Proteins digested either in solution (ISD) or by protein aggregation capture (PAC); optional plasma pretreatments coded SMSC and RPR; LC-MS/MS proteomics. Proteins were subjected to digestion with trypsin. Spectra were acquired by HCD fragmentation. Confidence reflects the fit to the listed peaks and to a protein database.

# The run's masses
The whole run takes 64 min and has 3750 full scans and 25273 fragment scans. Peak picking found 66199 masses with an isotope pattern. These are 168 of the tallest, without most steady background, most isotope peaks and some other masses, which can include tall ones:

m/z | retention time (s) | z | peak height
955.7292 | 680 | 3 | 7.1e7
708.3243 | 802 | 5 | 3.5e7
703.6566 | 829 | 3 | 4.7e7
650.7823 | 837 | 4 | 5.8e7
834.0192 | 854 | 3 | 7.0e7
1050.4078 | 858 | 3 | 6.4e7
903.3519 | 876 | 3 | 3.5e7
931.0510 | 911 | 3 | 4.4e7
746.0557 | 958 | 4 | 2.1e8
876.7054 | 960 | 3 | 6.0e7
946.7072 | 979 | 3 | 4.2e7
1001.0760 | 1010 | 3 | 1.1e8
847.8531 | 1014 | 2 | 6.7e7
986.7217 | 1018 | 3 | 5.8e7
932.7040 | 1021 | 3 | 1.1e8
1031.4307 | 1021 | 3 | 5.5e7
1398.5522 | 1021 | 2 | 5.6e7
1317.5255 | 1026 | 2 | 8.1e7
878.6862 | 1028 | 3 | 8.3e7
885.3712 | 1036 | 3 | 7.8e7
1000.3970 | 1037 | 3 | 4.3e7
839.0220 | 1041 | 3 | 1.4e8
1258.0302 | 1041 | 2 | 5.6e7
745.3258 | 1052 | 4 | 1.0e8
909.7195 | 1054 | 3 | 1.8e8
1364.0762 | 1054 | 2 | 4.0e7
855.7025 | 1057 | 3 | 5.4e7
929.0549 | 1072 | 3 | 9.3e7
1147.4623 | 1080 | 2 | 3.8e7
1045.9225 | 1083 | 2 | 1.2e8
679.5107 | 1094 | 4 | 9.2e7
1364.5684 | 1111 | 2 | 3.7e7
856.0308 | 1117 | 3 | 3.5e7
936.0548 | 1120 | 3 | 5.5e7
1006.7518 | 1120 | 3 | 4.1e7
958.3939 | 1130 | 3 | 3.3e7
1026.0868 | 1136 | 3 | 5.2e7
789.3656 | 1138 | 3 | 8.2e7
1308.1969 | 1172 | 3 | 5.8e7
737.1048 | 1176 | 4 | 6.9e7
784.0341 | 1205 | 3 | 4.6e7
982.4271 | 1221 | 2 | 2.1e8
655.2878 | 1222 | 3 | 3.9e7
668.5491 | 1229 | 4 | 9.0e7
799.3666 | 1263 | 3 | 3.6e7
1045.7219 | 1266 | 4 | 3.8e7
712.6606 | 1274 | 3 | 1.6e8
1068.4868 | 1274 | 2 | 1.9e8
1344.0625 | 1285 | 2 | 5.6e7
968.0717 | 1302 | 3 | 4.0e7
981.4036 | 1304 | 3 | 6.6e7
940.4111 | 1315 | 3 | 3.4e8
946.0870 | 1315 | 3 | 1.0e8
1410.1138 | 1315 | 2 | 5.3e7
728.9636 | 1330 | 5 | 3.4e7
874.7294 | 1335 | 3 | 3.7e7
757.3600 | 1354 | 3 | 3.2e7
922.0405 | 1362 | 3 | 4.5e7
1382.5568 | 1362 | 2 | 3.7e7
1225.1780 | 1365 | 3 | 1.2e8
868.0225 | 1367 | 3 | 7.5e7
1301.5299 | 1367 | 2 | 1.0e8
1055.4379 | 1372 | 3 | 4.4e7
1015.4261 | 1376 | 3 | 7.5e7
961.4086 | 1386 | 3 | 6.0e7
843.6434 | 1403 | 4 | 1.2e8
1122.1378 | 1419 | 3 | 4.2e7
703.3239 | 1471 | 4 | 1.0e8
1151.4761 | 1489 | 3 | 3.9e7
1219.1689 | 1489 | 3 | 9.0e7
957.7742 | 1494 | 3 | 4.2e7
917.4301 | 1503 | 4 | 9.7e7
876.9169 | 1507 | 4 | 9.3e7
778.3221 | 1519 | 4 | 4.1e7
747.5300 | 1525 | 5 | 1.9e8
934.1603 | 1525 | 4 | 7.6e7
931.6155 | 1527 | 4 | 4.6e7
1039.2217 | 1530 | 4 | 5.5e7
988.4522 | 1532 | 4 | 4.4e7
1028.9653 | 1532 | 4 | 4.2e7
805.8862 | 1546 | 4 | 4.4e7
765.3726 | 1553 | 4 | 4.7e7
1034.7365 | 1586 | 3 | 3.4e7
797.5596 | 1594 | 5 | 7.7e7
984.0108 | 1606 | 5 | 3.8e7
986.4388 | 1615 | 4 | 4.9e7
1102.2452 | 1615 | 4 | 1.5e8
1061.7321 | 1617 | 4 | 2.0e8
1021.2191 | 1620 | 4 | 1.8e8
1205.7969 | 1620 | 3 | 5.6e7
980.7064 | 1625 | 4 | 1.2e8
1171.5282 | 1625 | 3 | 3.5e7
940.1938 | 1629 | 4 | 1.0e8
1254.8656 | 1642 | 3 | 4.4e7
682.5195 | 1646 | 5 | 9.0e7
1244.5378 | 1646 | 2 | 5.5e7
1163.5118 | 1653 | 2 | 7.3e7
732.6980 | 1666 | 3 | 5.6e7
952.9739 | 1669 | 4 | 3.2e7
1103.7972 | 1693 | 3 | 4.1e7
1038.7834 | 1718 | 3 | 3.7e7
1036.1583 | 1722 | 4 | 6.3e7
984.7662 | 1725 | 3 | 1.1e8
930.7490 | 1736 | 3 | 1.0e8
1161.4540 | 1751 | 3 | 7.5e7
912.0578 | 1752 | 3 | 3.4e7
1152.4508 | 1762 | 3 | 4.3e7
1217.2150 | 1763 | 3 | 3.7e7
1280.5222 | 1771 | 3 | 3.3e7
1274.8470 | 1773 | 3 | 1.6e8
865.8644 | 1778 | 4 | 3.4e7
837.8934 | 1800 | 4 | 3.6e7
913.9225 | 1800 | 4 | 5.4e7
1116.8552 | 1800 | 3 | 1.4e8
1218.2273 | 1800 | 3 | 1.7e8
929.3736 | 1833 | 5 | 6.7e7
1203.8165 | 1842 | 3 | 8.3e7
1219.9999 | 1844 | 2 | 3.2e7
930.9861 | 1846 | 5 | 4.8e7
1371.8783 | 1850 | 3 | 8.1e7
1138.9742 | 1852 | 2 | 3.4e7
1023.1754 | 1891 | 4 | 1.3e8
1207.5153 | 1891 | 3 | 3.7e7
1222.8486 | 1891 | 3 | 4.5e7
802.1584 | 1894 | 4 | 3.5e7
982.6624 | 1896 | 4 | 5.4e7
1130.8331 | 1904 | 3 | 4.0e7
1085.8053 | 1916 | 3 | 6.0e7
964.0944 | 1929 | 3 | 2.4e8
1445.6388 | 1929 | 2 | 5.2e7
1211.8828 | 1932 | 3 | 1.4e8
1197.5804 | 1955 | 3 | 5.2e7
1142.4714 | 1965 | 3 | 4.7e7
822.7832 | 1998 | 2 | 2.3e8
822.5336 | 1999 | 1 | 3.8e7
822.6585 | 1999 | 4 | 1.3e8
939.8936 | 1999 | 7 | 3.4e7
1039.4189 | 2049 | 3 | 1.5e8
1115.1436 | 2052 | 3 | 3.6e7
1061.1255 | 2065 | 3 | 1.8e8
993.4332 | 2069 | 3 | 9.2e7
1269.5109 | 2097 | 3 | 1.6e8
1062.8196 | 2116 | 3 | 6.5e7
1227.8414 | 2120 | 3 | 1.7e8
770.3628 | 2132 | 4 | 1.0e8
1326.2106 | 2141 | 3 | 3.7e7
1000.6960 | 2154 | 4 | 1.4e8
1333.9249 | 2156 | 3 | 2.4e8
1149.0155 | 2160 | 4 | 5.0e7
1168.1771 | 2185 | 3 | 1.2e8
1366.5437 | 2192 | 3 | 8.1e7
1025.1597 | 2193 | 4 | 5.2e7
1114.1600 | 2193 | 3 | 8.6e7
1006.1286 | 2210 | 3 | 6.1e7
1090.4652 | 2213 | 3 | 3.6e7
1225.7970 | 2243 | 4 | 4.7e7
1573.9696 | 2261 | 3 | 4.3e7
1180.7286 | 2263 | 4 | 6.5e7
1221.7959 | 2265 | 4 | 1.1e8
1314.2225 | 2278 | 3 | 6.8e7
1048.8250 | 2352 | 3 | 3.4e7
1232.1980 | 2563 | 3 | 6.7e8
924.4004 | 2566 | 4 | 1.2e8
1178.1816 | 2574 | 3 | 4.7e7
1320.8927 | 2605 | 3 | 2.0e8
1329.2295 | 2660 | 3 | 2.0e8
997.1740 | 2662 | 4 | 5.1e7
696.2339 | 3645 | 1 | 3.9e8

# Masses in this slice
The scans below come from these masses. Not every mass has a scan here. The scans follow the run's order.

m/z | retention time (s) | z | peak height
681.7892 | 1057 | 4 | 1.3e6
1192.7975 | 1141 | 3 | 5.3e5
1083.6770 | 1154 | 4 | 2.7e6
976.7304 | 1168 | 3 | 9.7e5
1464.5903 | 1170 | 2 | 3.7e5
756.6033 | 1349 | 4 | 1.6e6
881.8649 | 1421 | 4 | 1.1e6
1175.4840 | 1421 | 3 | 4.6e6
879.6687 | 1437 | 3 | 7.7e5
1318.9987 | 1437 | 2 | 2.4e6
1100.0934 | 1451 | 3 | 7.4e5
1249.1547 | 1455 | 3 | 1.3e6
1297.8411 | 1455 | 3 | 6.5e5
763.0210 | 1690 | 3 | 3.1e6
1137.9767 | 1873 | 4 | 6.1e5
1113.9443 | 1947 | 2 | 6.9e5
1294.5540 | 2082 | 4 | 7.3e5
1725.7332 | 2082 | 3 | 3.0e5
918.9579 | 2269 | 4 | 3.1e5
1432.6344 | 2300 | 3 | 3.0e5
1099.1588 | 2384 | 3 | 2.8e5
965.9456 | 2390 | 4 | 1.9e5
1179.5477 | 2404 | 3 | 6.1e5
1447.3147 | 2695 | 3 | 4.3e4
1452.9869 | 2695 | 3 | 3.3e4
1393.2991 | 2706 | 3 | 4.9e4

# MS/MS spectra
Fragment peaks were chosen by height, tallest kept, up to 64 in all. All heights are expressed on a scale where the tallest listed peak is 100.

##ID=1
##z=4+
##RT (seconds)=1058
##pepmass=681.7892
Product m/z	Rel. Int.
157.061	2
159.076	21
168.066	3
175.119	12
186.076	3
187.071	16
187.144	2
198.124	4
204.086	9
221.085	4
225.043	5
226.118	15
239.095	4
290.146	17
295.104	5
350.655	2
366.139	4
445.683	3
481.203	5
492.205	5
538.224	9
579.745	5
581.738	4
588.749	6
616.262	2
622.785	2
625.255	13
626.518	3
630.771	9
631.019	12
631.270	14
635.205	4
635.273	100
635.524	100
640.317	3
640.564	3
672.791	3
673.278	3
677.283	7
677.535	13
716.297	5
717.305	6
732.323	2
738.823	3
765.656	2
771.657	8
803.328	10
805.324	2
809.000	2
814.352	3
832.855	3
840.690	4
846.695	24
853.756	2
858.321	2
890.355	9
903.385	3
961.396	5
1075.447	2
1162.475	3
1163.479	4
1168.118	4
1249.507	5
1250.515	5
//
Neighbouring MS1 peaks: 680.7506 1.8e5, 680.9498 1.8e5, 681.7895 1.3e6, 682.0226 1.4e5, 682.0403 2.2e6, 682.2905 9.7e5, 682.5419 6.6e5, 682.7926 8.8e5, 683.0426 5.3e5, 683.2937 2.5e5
Proposed sequence: GEPQYSSHSSSNTLSSNASSSHSDDR
ID confidence: 0.99
Marked peaks: 159.08 a2; 175.12 y1; 187.07 b2; 198.12 PQ-28 internal; 226.12 PQ internal; 290.15 y2; 445.68 y8^2; 481.20 y9^2; 492.21 y4; 538.22 y10^2; 581.74 y11^2; 625.26 y12^2; 635.27 y24^4; 635.52 y24^4 iso1; 672.79 y13-18^2; 677.28 parent-18^4; 677.54 parent-17^4; 716.30 y6; 717.31 y21^3; 732.32 y14^2; 771.66 y22^3; 803.33 y7; 814.35 y23^3; 832.86 y16^2; 846.70 y24^3; 890.36 y8; 961.40 y9; 1075.45 y10; 1162.48 y11; 1163.48 y11 iso1; 1249.51 y12; 1250.52 y12 iso1

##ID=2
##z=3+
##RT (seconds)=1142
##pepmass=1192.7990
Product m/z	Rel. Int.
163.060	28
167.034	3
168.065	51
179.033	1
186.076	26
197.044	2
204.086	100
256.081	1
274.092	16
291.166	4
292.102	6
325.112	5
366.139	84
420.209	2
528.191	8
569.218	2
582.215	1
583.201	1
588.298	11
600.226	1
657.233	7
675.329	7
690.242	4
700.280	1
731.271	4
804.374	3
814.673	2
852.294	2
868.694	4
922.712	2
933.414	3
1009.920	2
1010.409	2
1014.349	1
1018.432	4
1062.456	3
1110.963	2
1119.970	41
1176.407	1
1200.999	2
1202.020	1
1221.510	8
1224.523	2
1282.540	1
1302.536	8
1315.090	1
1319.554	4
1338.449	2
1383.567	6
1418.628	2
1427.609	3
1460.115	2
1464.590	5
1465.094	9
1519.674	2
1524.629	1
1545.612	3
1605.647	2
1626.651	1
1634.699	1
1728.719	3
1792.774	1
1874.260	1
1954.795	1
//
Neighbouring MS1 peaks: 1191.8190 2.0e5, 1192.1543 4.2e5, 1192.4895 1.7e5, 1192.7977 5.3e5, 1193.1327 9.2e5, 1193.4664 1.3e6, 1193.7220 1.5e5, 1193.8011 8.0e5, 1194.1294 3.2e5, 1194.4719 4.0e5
Proposed sequence: ENGTDTVQEEEESPAEGSK plus an N-glycan near 1541 Da; its composition is open
ID confidence: 0.90
Marked peaks: 168.07 ox HexNAc-2H2O; 186.08 ox HexNAc-H2O; 204.09 ox HexNAc; 291.17 y3; 366.14 ox HexHexNAc; 420.21 y4; 528.19 ox Hex2HexNAc; 588.30 y6; 600.23 b6-18; 675.33 y7; 700.28 b7-17; 804.37 y8; 814.67 Y2^3; 868.69 Y3^3; 922.71 Y4^3; 933.41 y9; 1018.43 Y0^2; 1062.46 y10; 1119.97 Y1^2; 1221.51 Y2^2; 1302.54 y12-17; 1319.55 y12; 1383.57 Y4^2; 1418.63 y13; 1464.59 Y5^2; 1465.09 Y5^2 iso1; 1519.67 y14; 1545.61 b14; 1634.70 y15; 1792.77 y17

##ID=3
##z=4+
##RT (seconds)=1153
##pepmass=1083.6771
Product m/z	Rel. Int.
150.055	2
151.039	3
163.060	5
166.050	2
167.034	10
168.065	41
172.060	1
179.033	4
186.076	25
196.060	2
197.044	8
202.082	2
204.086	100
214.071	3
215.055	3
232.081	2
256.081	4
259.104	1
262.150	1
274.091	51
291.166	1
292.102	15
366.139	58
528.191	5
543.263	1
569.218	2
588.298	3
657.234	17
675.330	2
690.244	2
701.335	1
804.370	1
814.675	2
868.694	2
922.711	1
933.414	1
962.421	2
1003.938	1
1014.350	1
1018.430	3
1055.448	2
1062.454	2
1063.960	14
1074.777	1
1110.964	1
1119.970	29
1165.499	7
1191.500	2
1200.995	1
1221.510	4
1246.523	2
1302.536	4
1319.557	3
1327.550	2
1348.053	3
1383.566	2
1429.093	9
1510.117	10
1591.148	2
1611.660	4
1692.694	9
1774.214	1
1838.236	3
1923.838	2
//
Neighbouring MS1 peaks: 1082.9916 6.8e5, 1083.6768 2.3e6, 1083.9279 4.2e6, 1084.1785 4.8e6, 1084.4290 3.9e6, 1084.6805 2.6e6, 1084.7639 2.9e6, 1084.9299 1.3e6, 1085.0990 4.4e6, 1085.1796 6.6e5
Proposed sequence: ENGTDTVQEEEESPAEGSK plus an N-glycan near 2296 Da; its composition is open
ID confidence: 0.90
Marked peaks: 168.07 ox HexNAc-2H2O; 186.08 ox HexNAc-H2O; 204.09 ox HexNAc; 291.17 y3; 366.14 ox HexHexNAc; 528.19 ox Hex2HexNAc; 588.30 y6; 675.33 y7; 804.37 y8; 814.68 Y2^3; 868.69 Y3^3; 922.71 Y4^3; 933.41 y9; 1018.43 Y0^2; 1062.45 y10; 1119.97 Y1^2; 1191.50 y11; 1221.51 Y2^2; 1302.54 y12-17; 1319.56 y12; 1383.57 Y4^2

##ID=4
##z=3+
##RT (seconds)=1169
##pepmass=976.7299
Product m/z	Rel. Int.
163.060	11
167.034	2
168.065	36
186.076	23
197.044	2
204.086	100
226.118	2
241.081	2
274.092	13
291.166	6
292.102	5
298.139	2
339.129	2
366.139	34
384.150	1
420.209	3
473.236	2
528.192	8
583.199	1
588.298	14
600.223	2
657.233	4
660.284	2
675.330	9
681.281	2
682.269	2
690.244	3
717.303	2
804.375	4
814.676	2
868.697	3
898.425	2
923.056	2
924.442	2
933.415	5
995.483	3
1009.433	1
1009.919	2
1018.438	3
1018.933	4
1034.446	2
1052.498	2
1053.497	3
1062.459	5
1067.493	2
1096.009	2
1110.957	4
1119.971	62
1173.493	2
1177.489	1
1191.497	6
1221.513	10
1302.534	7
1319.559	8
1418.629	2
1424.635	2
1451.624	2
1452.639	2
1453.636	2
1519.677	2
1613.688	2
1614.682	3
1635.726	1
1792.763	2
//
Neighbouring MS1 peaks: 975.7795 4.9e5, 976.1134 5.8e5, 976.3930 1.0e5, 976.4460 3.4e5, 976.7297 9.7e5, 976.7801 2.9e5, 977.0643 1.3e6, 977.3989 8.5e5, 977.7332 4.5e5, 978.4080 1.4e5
Proposed sequence: ENGTDTVQEEEESPAEGSK, glycosylated (about 892 Da of glycan, composition uncertain)
ID confidence: 0.90
Marked peaks: 168.07 ox HexNAc-2H2O; 186.08 ox HexNAc-H2O; 204.09 ox HexNAc; 291.17 y3; 298.14 PAE internal; 366.14 ox HexHexNAc; 384.15 b4-18; 420.21 y4; 473.24 y5-18; 528.19 ox Hex2HexNAc; 588.30 y6; 600.22 b6-18; 660.28 y12^2; 675.33 y7; 717.30 b7; 804.38 y8; 814.68 Y2^3; 868.70 Y3^3; 933.42 y9; 1018.44 Y0^2; 1018.93 Y0^2 iso1; 1062.46 y10; 1119.97 Y1^2; 1173.49 y11-18; 1191.50 y11; 1221.51 Y2^2; 1302.53 y12-17; 1319.56 y12; 1418.63 y13; 1519.68 y14; 1792.76 y17

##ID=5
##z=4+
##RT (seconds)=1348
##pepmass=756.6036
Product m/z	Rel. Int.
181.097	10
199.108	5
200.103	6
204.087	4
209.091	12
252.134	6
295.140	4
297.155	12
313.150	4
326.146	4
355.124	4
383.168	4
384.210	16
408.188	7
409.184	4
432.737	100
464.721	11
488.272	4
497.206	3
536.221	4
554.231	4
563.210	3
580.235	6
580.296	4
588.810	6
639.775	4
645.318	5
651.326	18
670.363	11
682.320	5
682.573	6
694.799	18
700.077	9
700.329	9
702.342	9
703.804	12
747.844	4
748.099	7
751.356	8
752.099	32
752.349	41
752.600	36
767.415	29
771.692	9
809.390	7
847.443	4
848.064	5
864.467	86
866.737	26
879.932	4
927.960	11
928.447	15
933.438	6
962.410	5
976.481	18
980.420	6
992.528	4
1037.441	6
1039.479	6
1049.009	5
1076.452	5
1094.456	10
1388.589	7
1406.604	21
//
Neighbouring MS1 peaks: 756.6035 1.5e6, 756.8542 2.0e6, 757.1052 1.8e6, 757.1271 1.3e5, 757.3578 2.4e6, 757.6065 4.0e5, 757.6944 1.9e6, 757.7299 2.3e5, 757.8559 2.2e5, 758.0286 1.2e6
Proposed sequence: EPAQGDLGC(cam)GSPPHRPPAPSSPEGPDTGQK
ID confidence: 0.90
Marked peaks: 199.11 a2; 209.09 b2-18; 297.16 PAQ internal; 408.19 b4-18; 464.72 y9^2; 488.27 PPHR internal; 580.24 b6-18; 645.32 y6; 651.33 y19^3; 682.32 y27^4; 682.57 y27^4 iso1; 700.08 y28^4; 700.33 y28^4 iso1; 702.34 y7; 752.10 parent-18^4; 752.35 parent-17^4; 752.60 parent-17^4 iso1; 771.69 y23^3; 809.39 y24^3; 866.74 y26^3; 927.96 y18^2; 928.45 y9; 976.48 y19^2; 1039.48 b21-18^2
Probably co-isolated: GGGGPGGGGPGGGSAGGPSQPPGGGGPGIR, 3+, precursor 757.36. Ions: 326.15 b5; 383.17 b6; 497.21 b8; 554.23 b9; 670.36 y8; 767.42 y9; 864.47 y10; 980.42 b15; 992.53 y11; 1037.44 b16; 1094.46 b17; 1406.60 b20

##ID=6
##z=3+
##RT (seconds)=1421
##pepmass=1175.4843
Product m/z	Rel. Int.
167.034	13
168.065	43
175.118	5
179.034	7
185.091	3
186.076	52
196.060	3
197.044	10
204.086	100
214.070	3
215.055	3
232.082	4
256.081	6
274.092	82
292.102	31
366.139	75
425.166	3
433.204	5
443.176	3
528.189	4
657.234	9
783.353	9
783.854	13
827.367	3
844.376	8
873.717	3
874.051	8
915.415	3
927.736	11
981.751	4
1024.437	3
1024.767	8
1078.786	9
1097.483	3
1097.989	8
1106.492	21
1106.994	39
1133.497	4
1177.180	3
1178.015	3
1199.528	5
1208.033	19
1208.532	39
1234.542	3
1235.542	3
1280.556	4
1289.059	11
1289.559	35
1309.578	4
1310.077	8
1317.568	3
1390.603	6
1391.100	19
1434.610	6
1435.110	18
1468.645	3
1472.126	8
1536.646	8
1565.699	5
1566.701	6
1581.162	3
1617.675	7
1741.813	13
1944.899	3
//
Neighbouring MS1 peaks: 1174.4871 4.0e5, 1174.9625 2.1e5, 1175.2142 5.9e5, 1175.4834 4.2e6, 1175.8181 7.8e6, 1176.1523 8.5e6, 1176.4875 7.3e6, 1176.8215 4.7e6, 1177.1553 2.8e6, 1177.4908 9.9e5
Proposed sequence: EETTVSPPHTSMAPAQDEER with O-linked sugar of composition HexNAc2Hex2NeuAc2 (+1312.455 Da) (unlocalised)
ID confidence: 0.90
Marked peaks: 168.07 ox HexNAc-2H2O; 175.12 y1; 185.09 SP internal; 186.08 ox HexNAc-H2O; 204.09 ox HexNAc; 274.09 ox NeuAc-H2O; 292.10 ox NeuAc; 366.14 ox HexHexNAc; 433.20 y3; 443.18 b4-18; 528.19 ox Hex2HexNAc; 657.23 ox HexHexNAcNeuAc; 783.35 y14^2; 783.85 y14^2 iso1; 844.38 y7; 915.42 y8; 1106.49 Y0^2; 1106.99 Y0^2 iso1; 1133.50 y10; 1208.03 Y1^2; 1208.53 Y1^2 iso1; 1234.54 y11; 1235.54 y11 iso1; 1468.65 y13; 1565.70 y14; 1566.70 y14 iso1

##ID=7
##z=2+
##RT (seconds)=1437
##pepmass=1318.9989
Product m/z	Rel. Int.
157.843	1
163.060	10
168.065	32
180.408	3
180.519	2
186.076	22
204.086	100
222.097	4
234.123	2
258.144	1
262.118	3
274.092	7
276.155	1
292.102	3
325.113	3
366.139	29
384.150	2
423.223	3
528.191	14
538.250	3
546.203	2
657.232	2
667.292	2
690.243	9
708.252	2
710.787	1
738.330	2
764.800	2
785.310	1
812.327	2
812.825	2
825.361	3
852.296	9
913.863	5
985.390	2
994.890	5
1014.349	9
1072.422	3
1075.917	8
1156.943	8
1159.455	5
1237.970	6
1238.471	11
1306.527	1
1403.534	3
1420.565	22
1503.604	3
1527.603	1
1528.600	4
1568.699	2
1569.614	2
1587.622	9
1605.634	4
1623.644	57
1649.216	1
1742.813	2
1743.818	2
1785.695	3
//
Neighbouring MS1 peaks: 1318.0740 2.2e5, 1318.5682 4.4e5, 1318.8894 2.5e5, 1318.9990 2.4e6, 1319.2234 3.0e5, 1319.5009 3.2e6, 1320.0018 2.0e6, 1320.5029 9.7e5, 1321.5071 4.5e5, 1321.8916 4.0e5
Proposed sequence: NFSSC(cam)SAEDFEK with an N-glycan of about 1216 Da, composition not settled
ID confidence: 0.90
Marked peaks: 168.07 ox HexNAc-2H2O; 186.08 ox HexNAc-H2O; 204.09 ox HexNAc; 234.12 a2; 258.14 y2-18; 262.12 b2; 276.16 y2; 366.14 ox HexHexNAc; 423.22 y3; 528.19 ox Hex2HexNAc; 538.25 y4; 667.29 y5; 710.79 Y0^2; 738.33 y6; 812.33 Y1^2; 812.83 Y1^2 iso1; 825.36 y7; 913.86 Y2^2; 985.39 y8; 994.89 Y3^2; 1072.42 y9; 1075.92 Y4^2; 1156.94 Y5^2; 1159.46 y10; 1306.53 y11; 1420.57 Y0; 1623.64 Y1

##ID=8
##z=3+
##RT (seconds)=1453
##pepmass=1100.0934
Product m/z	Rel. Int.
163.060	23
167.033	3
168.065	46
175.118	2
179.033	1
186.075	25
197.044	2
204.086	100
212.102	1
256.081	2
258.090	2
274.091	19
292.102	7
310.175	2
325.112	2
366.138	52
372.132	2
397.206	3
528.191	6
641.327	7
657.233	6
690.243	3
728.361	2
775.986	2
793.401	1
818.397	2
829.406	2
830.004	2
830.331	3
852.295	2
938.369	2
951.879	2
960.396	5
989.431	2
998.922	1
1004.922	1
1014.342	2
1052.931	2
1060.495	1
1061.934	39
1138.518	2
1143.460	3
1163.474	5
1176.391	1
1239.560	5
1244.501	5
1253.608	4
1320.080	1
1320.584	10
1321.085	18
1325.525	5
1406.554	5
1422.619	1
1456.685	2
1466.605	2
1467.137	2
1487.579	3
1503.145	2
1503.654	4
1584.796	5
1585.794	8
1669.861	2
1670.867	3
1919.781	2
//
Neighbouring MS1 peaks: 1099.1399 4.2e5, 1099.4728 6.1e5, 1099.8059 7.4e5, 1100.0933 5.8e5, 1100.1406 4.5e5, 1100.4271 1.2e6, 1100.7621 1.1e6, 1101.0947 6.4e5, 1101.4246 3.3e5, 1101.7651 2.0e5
Proposed sequence: NPC(cam)TSEQNC(cam)TSPFSYK with an N-glycan of about 1378 Da, composition not settled
ID confidence: 0.90
Marked peaks: 168.07 ox HexNAc-2H2O; 186.08 ox HexNAc-H2O; 204.09 ox HexNAc; 212.10 b2; 258.09 PC(cam) internal; 310.18 y2; 366.14 ox HexHexNAc; 372.13 b3; 397.21 y3; 528.19 ox Hex2HexNAc; 641.33 y5; 728.36 y6; 775.99 Y2^3; 829.41 y7; 830.00 Y3^3; 830.33 Y3^3 iso1; 960.40 Y0^2; 989.43 y8; 1061.93 Y1^2; 1163.47 Y2^2; 1244.50 Y3^2; 1325.53 Y4^2; 1406.55 Y5^2; 1919.78 Y0

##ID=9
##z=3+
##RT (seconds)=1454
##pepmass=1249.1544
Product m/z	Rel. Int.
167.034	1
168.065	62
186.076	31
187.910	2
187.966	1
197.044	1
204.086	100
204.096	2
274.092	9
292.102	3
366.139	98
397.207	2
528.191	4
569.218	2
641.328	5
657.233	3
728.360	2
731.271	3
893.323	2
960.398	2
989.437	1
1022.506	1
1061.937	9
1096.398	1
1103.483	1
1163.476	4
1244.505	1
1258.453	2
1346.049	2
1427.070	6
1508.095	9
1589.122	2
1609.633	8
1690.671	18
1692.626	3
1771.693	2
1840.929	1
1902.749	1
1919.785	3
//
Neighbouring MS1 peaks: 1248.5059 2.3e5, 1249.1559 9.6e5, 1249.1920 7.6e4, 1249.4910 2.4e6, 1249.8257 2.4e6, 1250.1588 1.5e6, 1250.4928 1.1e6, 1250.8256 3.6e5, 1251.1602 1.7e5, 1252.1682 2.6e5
Proposed sequence: NPC(cam)TSEQNC(cam)TSPFSYK with an N-glycan of about 1826 Da, composition not settled
ID confidence: 0.90
Marked peaks: 168.07 ox HexNAc-2H2O; 186.08 ox HexNAc-H2O; 204.09 ox HexNAc; 366.14 ox HexHexNAc; 397.21 y3; 528.19 ox Hex2HexNAc; 641.33 y5; 728.36 y6; 960.40 Y0^2; 989.44 y8; 1061.94 Y1^2; 1103.48 y9; 1163.48 Y2^2; 1244.51 Y3^2; 1690.67 y14-18; 1919.79 Y0

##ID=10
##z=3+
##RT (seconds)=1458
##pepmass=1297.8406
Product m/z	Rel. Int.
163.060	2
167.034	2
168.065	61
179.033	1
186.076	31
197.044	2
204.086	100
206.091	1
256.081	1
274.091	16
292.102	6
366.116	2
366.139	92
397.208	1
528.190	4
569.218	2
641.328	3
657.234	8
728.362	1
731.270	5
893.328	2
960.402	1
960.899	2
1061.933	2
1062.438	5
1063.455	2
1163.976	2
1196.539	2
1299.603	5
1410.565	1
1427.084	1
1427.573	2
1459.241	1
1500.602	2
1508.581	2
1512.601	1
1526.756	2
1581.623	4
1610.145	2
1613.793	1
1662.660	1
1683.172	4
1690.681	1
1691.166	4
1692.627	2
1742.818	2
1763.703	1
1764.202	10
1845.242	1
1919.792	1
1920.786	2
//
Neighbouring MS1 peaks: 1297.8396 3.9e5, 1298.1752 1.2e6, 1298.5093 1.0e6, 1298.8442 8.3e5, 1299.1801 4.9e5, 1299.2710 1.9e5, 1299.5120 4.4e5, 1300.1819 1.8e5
Proposed sequence: NPC(cam)TSEQNC(cam)TSPFSYK, glycosylated (about 1972 Da of glycan, composition uncertain)
ID confidence: 0.90
Marked peaks: 168.07 ox HexNAc-2H2O; 186.08 ox HexNAc-H2O; 204.09 ox HexNAc; 366.14 ox HexHexNAc; 397.21 y3; 528.19 ox Hex2HexNAc; 641.33 y5; 728.36 y6; 960.40 Y0^2; 960.90 Y0^2 iso1; 1061.93 Y1^2; 1690.68 y14-18; 1919.79 Y0; 1920.79 Y0 iso1

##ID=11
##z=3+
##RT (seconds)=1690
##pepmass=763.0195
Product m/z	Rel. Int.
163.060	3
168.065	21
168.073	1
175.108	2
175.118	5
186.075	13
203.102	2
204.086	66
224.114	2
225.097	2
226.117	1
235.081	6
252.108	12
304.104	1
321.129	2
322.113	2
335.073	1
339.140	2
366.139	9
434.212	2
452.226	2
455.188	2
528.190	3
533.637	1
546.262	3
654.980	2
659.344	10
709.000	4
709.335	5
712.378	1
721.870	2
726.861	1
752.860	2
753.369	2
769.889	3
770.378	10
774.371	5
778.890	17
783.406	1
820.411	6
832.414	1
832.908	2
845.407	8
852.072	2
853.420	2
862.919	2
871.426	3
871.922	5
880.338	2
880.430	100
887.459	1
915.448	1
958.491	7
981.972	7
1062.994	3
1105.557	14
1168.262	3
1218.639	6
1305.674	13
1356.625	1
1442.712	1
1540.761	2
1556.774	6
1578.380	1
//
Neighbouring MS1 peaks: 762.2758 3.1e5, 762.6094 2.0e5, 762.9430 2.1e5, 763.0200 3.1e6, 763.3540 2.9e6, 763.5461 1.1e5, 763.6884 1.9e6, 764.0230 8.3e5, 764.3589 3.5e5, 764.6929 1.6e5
Proposed sequence: N(HexNAc2Hex2)HSIFLADINQER
ID confidence: 0.90
Marked peaks: 168.07 ox HexNAc-2H2O; 175.12 y1; 186.08 ox HexNAc-H2O; 204.09 ox HexNAc; 224.11 a2; 225.10 HS internal; 235.08 b2-17; 252.11 b2; 321.13 b3-18; 322.11 b3-17; 339.14 b3; 366.14 ox HexHexNAc; 434.21 b4-18; 452.23 b4; 528.19 ox Hex2HexNAc; 546.26 y4; 654.98 Y2^3; 659.34 y5; 709.00 Y3^3; 709.34 Y3^3 iso1; 712.38 b6; 721.87 y12^2; 774.37 y6; 778.89 Y0^2; 783.41 b7; 845.41 y7; 880.43 b8-18; 958.49 y8; 981.97 Y2^2; 1062.99 Y3^2; 1105.56 y9; 1218.64 y10; 1305.67 y11; 1556.77 Y0

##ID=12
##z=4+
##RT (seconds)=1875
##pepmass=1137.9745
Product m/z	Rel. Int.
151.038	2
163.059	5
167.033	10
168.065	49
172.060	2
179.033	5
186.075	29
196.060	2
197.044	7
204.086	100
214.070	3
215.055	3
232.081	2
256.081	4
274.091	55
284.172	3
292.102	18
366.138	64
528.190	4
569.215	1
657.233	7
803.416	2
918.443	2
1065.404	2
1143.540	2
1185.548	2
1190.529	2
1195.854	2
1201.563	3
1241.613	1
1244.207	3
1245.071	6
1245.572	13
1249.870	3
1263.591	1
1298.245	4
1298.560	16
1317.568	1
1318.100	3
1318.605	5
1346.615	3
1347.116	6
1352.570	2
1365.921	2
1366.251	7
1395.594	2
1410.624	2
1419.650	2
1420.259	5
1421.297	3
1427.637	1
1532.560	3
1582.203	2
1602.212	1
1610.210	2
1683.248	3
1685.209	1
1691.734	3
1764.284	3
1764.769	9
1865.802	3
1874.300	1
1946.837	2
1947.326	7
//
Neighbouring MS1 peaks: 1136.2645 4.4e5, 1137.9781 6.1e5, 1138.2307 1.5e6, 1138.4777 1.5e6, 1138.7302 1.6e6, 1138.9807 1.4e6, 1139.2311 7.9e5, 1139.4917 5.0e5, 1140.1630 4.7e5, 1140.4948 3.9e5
Proposed sequence: C(cam)GLSQSQGN(HexNAc5Hex5Fuc1NeuAc1)LSHVDWFSVHK
ID confidence: 0.90
Marked peaks: 168.07 ox HexNAc-2H2O; 186.08 ox HexNAc-H2O; 204.09 ox HexNAc; 274.09 ox NeuAc-H2O; 284.17 y2; 292.10 ox NeuAc; 366.14 ox HexHexNAc; 528.19 ox Hex2HexNAc; 657.23 ox HexHexNAcNeuAc; 803.42 y6; 918.44 y7; 1143.54 Y0^2; 1241.61 y10; 1245.07 Y1^2; 1245.57 Y1^2 iso1; 1318.10 Y1+Fuc^2; 1318.61 Y1+Fuc^2 iso1; 1346.62 Y2^2; 1347.12 Y2^2 iso1; 1419.65 Y2+Fuc^2; 1427.64 Y3^2

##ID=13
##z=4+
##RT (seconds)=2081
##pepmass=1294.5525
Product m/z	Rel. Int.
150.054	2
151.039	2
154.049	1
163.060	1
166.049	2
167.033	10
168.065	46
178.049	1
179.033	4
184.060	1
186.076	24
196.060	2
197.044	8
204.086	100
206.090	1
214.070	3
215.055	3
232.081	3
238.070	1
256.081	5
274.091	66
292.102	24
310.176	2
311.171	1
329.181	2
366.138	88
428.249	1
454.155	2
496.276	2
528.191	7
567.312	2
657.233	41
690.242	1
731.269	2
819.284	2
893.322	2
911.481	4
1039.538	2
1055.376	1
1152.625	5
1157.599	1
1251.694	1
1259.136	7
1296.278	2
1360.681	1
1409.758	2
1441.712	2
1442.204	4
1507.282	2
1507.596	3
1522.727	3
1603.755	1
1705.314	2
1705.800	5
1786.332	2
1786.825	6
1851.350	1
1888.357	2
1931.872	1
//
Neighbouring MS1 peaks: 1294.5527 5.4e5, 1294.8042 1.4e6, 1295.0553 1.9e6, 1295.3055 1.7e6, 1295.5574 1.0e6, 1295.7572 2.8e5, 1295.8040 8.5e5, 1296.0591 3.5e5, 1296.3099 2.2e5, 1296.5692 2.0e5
Proposed sequence: VTQVYAEN(HexNAc5Hex6NeuAc3)GTVLQGSTVASVYK
ID confidence: 0.90
Marked peaks: 168.07 ox HexNAc-2H2O; 186.08 ox HexNAc-H2O; 204.09 ox HexNAc; 274.09 ox NeuAc-H2O; 292.10 ox NeuAc; 310.18 y2; 311.17 b3-18; 329.18 b3; 366.14 ox HexHexNAc; 428.25 b4; 496.28 y4; 528.19 ox Hex2HexNAc; 567.31 y5; 657.23 ox HexHexNAcNeuAc; 911.48 y9; 1039.54 y10; 1152.63 y11; 1157.60 Y0^2; 1251.69 y12; 1259.14 Y1^2; 1360.68 Y2^2; 1409.76 y14; 1441.71 Y3^2; 1442.20 Y3^2 iso1; 1522.73 Y4^2; 1603.76 Y5^2

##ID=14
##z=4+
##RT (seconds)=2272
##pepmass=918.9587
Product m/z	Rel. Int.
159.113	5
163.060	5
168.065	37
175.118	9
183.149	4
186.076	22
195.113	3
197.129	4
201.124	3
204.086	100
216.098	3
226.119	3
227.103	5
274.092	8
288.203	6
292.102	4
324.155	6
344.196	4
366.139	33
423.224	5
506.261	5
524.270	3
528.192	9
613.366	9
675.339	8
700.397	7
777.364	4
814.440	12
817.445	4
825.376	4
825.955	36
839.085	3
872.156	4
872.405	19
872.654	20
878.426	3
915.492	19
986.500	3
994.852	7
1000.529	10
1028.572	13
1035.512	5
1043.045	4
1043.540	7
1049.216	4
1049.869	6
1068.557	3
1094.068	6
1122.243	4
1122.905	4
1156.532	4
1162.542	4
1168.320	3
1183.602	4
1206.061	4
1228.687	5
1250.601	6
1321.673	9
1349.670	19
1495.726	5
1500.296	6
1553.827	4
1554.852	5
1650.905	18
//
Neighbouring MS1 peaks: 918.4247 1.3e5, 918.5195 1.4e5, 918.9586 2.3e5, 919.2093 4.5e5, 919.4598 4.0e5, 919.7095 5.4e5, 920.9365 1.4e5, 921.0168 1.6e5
Proposed sequence: RSNYTPITNVPPEVTVLTNSPVELR with an N-glycan of about 876 Da, composition not settled
ID confidence: 0.90
Marked peaks: 168.07 ox HexNAc-2H2O; 175.12 y1; 186.08 ox HexNAc-H2O; 195.11 PP internal; 197.13 VP internal; 201.12 VT internal; 204.09 ox HexNAc; 216.10 TN internal; 227.10 PE internal; 288.20 y2; 324.16 PPE internal; 366.14 ox HexHexNAc; 423.22 VPPE internal; 524.27 PPEVT internal; 528.19 ox Hex2HexNAc; 613.37 y5; 700.40 y6; 814.44 y7; 817.45 y15-17^2; 825.96 y15^2; 915.49 y8; 1000.53 Y1^3; 1028.57 y9; 1049.22 Y1+Fuc^3; 1122.24 Y3^3; 1228.69 y11; 1500.30 Y1^2; 1650.91 y15

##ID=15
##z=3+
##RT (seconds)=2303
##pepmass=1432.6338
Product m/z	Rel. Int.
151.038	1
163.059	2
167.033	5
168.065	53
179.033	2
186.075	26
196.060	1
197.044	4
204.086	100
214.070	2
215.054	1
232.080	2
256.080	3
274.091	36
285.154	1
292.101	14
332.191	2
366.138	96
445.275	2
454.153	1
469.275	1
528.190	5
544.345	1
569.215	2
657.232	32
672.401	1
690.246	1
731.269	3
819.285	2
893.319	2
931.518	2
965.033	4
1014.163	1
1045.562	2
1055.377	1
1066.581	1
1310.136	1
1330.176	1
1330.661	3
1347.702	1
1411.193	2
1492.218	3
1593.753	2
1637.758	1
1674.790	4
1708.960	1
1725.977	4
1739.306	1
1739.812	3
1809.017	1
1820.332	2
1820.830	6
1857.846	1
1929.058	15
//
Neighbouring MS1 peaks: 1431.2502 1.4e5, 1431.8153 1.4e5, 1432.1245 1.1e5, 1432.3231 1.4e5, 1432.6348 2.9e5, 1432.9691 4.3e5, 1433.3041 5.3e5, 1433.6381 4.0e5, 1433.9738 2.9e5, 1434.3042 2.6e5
Proposed sequence: GLNIALVN(HexNAc5Hex6NeuAc2)GTTGAVLGQK
ID confidence: 0.90
Marked peaks: 168.07 ox HexNAc-2H2O; 186.08 ox HexNAc-H2O; 204.09 ox HexNAc; 274.09 ox NeuAc-H2O; 285.15 b3; 292.10 ox NeuAc; 332.19 y3; 366.14 ox HexHexNAc; 445.28 y4; 469.28 b5; 528.19 ox Hex2HexNAc; 544.35 y5; 657.23 ox HexHexNAcNeuAc; 672.40 y7; 931.52 y10; 965.03 Y1^2; 1045.56 y11; 1066.58 Y2^2; 1725.98 Y0; 1929.06 Y1

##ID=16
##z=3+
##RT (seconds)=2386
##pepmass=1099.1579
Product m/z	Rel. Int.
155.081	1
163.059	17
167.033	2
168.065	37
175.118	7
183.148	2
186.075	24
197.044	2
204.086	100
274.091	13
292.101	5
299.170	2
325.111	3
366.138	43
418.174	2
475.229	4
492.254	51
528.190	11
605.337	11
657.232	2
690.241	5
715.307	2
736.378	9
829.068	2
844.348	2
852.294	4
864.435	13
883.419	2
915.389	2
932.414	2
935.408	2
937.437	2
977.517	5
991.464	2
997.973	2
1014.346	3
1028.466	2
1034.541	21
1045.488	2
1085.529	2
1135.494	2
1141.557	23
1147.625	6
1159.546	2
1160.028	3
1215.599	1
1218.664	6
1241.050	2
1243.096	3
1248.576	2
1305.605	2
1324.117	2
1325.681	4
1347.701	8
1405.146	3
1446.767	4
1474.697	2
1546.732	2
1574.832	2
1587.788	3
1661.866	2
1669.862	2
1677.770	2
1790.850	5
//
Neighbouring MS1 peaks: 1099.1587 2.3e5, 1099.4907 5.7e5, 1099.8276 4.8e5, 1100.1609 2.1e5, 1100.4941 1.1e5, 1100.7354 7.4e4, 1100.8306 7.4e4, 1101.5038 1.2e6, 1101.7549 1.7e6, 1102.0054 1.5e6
Proposed sequence: AMNTSQVEALGIQMLPGYR with an N-glycan of about 1216 Da, composition not settled
ID confidence: 0.90
Marked peaks: 155.08 PG internal; 168.07 ox HexNAc-2H2O; 175.12 y1; 186.08 ox HexNAc-H2O; 204.09 ox HexNAc; 299.17 GIQ internal; 366.14 ox HexHexNAc; 418.17 b4; 475.23 y4-17; 492.25 y4; 528.19 ox Hex2HexNAc; 605.34 y5; 715.31 b7-17; 736.38 y6; 829.07 Y2^3; 844.35 b8-17; 864.44 y7; 915.39 b9-17; 932.41 b9; 977.52 y8; 1028.47 b10-17; 1034.54 y9; 1045.49 b10; 1141.56 Y1^2; 1147.63 y10; 1215.60 b12; 1218.66 y11; 1243.10 Y2^2; 1324.12 Y3^2; 1347.70 y12; 1405.15 Y4^2; 1446.77 y13; 1474.70 b14; 1574.83 y14; 1587.79 b15; 1661.87 y15

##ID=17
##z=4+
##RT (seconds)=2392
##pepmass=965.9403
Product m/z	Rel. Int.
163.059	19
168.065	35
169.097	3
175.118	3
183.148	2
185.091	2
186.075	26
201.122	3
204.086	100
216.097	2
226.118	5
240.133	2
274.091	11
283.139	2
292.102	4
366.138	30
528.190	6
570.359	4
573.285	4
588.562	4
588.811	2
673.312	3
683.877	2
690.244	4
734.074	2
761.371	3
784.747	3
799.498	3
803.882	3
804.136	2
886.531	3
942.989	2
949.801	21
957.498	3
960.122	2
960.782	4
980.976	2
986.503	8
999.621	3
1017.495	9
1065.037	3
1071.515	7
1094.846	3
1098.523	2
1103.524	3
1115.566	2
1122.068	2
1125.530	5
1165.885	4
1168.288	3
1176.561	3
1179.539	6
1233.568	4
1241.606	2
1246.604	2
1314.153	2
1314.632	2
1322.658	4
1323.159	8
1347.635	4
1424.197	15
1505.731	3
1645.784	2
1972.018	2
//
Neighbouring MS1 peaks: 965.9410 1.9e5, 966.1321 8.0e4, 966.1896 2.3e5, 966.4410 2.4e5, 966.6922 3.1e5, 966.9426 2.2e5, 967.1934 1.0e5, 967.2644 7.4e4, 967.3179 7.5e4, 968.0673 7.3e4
Proposed sequence: TSQENISFETMYDVLSTKPVLNK with an N-glycan of about 1216 Da, composition not settled
ID confidence: 0.90
Marked peaks: 168.07 ox HexNAc-2H2O; 186.08 ox HexNAc-H2O; 201.12 IS internal; 204.09 ox HexNAc; 216.10 SQ internal; 366.14 ox HexHexNAc; 528.19 ox Hex2HexNAc; 570.36 y5; 673.31 b6; 799.50 y7; 803.88 Y3^4; 804.14 Y3^4 iso1; 886.53 y8; 942.99 y16^2; 949.80 Y1^3; 986.50 y17^2; 999.62 y9; 1017.50 Y2^3; 1071.52 Y3^3; 1125.53 Y4^3; 1179.54 Y5^3; 1322.66 Y0^2; 1323.16 Y0^2 iso1; 1424.20 Y1^2

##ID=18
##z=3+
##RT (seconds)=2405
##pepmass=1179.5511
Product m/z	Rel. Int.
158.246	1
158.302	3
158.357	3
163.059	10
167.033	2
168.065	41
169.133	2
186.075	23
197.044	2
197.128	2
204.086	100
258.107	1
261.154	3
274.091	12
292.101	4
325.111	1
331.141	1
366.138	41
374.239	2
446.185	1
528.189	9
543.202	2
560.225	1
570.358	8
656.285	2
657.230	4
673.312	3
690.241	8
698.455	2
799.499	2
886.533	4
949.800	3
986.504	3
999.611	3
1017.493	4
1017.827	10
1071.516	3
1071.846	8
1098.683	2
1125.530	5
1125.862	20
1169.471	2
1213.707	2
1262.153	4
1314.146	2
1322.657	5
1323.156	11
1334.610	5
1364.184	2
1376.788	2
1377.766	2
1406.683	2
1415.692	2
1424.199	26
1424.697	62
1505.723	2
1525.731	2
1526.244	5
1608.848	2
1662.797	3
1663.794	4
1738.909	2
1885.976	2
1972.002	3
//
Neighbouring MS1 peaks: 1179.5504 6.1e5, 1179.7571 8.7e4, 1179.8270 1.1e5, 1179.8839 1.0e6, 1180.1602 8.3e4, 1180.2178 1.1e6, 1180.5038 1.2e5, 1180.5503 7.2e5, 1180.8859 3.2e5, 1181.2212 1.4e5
Proposed sequence: TSQENISFETMYDVLSTKPVLNK carrying about 892 Da of N-glycan of unsettled composition
ID confidence: 0.90
Marked peaks: 168.07 ox HexNAc-2H2O; 169.13 PV-28 internal; 186.08 ox HexNAc-H2O; 197.13 PV internal; 204.09 ox HexNAc; 258.11 QE internal; 261.15 y2; 366.14 ox HexHexNAc; 374.24 y3; 446.19 b4; 528.19 ox Hex2HexNAc; 543.20 b5-17; 560.23 b5; 570.36 y5; 656.29 b6-17; 673.31 b6; 698.46 y6; 799.50 y7; 886.53 y8; 949.80 Y1^3; 986.50 y17^2; 999.61 y9; 1017.49 Y2^3; 1017.83 Y2^3 iso1; 1071.52 Y3^3; 1071.85 Y3^3 iso1; 1098.68 y10; 1125.53 Y4^3; 1213.71 y11; 1322.66 Y0^2; 1323.16 Y0^2 iso1; 1424.20 Y1^2; 1424.70 Y1^2 iso1; 1525.73 Y2^2; 1526.24 Y2^2 iso1; 1608.85 y14; 1972.00 y17

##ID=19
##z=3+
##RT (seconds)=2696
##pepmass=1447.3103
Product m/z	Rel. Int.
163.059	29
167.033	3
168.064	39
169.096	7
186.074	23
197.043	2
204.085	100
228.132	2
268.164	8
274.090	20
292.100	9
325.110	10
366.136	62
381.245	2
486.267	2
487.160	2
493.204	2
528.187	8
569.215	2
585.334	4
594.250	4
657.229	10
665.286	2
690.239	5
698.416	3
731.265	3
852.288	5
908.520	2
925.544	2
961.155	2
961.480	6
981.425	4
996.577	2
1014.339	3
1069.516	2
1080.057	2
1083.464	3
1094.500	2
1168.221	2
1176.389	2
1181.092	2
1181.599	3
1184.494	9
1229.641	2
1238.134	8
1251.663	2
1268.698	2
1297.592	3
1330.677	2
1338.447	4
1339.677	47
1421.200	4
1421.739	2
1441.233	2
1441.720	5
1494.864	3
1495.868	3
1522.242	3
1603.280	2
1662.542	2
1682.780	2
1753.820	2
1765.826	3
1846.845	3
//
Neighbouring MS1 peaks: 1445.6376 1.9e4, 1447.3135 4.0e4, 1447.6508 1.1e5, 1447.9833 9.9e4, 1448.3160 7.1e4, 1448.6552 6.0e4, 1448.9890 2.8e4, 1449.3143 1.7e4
Proposed sequence: GLFPAVLNLASNALITTNATC(cam)GEK with an N-glycan of about 1865 Da, composition not settled
ID confidence: 0.90
Marked peaks: 168.06 ox HexNAc-2H2O; 169.10 PA internal; 186.07 ox HexNAc-H2O; 204.09 ox HexNAc; 228.13 LN internal; 268.16 PAV internal; 366.14 ox HexHexNAc; 381.25 PAVL internal; 486.27 b5; 493.20 y4; 528.19 ox Hex2HexNAc; 585.33 b6; 594.25 y5; 665.29 y6; 698.42 b7; 908.52 b9-17; 925.54 b9; 961.16 Y2^3; 981.43 y9; 996.58 b10; 1094.50 y10; 1238.13 Y0^2; 1251.66 b13-17; 1268.70 b13; 1339.68 Y1^2; 1441.23 Y2^2; 1494.86 b15; 1495.87 b15 iso1; 1522.24 Y3^2; 1603.28 Y4^2

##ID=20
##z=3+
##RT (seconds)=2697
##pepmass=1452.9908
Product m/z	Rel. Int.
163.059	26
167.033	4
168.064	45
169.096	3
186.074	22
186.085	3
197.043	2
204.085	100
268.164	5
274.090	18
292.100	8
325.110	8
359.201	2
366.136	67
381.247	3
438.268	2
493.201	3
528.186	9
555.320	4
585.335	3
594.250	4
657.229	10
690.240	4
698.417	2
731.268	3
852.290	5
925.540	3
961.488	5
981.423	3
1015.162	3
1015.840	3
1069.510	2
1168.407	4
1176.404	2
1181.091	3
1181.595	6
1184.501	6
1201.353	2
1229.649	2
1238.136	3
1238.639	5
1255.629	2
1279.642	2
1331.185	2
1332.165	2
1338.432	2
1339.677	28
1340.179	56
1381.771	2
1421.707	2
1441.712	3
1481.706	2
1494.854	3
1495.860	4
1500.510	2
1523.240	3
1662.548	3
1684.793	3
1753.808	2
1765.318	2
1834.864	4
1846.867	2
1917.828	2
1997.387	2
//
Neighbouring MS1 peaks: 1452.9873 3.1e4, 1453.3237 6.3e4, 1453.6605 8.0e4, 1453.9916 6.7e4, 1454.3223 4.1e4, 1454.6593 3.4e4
Proposed sequence: GLFPAVLNLASNALITTNATC(cam)GEK carrying about 1882 Da of N-glycan of unsettled composition
ID confidence: 0.90
Marked peaks: 168.06 ox HexNAc-2H2O; 169.10 PA internal; 186.07 ox HexNAc-H2O; 186.09 NA internal; 204.09 ox HexNAc; 268.16 PAV internal; 274.09 ox NeuAc-H2O; 292.10 ox NeuAc; 366.14 ox HexHexNAc; 381.25 PAVL internal; 493.20 y4; 528.19 ox Hex2HexNAc; 585.34 b6; 594.25 y5; 657.23 ox HexHexNAcNeuAc; 698.42 b7; 925.54 b9; 981.42 y9; 1015.16 Y3^3; 1238.14 Y0^2; 1238.64 Y0^2 iso1; 1339.68 Y1^2; 1340.18 Y1^2 iso1; 1381.77 b14; 1494.85 b15; 1495.86 b15 iso1

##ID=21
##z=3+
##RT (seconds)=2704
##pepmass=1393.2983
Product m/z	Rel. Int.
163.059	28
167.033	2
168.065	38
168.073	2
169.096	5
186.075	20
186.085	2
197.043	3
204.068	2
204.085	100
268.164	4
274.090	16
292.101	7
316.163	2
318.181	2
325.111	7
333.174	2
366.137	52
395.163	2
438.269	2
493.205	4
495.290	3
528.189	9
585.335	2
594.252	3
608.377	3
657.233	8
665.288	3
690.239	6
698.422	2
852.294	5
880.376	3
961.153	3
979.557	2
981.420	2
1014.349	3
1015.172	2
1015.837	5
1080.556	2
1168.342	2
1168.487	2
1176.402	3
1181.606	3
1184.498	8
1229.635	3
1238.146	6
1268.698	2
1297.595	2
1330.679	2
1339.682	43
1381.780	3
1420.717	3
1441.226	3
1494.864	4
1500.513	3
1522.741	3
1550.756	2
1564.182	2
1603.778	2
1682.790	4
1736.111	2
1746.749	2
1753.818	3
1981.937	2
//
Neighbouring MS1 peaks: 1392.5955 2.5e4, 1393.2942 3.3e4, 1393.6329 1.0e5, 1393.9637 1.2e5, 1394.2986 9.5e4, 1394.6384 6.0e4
Proposed sequence: GLFPAVLNLASNALITTNATC(cam)GEK with an N-glycan of about 1703 Da, composition not settled
ID confidence: 0.90
Marked peaks: 168.07 ox HexNAc-2H2O; 169.10 PA internal; 186.08 ox HexNAc-H2O; 186.09 NA internal; 204.09 ox HexNAc; 268.16 PAV internal; 316.16 FPA internal; 318.18 b3; 333.17 y3; 366.14 ox HexHexNAc; 493.21 y4; 495.29 PAVLN internal; 528.19 ox Hex2HexNAc; 585.34 b6; 594.25 y5; 608.38 PAVLNL internal; 665.29 y6; 698.42 b7; 880.38 y8; 961.15 Y2^3; 979.56 b10-17; 981.42 y9; 1015.17 Y3^3; 1238.15 Y0^2; 1268.70 b13; 1339.68 Y1^2; 1381.78 b14; 1441.23 Y2^2; 1494.86 b15; 1550.76 y15

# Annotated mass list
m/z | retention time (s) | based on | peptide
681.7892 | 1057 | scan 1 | GEPQYSSHSSSNTLSSNASSSHSDDR
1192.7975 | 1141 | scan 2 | ENGTDTVQEEEESPAEGSK carrying about 1541 Da of N-glycan of unsettled composition
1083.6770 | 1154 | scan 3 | ENGTDTVQEEEESPAEGSK plus an N-glycan near 2296 Da; its composition is open
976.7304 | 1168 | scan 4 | ENGTDTVQEEEESPAEGSK, glycosylated (about 892 Da of glycan, composition uncertain)
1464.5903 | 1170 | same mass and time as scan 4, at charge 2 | ENGTDTVQEEEESPAEGSK, glycosylated (about 892 Da of glycan, composition uncertain)
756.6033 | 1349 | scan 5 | EPAQGDLGC(cam)GSPPHRPPAPSSPEGPDTGQK
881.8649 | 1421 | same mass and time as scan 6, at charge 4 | EETTVSPPHTSMAPAQDEER with O-linked sugar of composition HexNAc2Hex2NeuAc2 (+1312.455 Da) (unlocalised)
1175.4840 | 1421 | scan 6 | EETTVSPPHTSMAPAQDEER and O-linked sugar of composition HexNAc2Hex2NeuAc2 (+1312.455 Da), position not fixed by the fragments
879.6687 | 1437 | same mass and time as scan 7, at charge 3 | NFSSC(cam)SAEDFEK carrying about 1216 Da of N-glycan of unsettled composition
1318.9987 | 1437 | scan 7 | NFSSC(cam)SAEDFEK carrying about 1216 Da of N-glycan of unsettled composition
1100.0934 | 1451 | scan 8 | NPC(cam)TSEQNC(cam)TSPFSYK plus an N-glycan near 1378 Da; its composition is open
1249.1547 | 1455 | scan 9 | NPC(cam)TSEQNC(cam)TSPFSYK with an N-glycan of about 1826 Da, composition not settled
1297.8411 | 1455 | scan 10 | NPC(cam)TSEQNC(cam)TSPFSYK carrying about 1972 Da of N-glycan of unsettled composition
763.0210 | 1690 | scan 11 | N(HexNAc2Hex2)HSIFLADINQER
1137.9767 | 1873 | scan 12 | C(cam)GLSQSQGN(HexNAc5Hex5Fuc1NeuAc1)LSHVDWFSVHK
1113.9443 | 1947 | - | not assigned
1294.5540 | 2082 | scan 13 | VTQVYAEN(HexNAc5Hex6NeuAc3)GTVLQGSTVASVYK
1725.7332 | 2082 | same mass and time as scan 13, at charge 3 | VTQVYAEN(HexNAc5Hex6NeuAc3)GTVLQGSTVASVYK
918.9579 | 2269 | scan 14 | RSNYTPITNVPPEVTVLTNSPVELR carrying about 876 Da of N-glycan of unsettled composition
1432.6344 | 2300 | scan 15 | GLNIALVN(HexNAc5Hex6NeuAc2)GTTGAVLGQK
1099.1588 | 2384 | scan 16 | AMNTSQVEALGIQMLPGYR with an N-glycan of about 1216 Da, composition not settled
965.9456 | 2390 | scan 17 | TSQENISFETMYDVLSTKPVLNK plus an N-glycan near 1216 Da; its composition is open
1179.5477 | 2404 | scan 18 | TSQENISFETMYDVLSTKPVLNK carrying about 892 Da of N-glycan of unsettled composition
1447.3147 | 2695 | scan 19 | GLFPAVLNLASNALITTNATC(cam)GEK carrying about 1865 Da of N-glycan of unsettled composition
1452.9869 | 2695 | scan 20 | GLFPAVLNLASNALITTNATC(cam)GEK plus an N-glycan near 1882 Da; its composition is open
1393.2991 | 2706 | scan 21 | GLFPAVLNLASNALITTNATC(cam)GEK carrying about 1703 Da of N-glycan of unsettled composition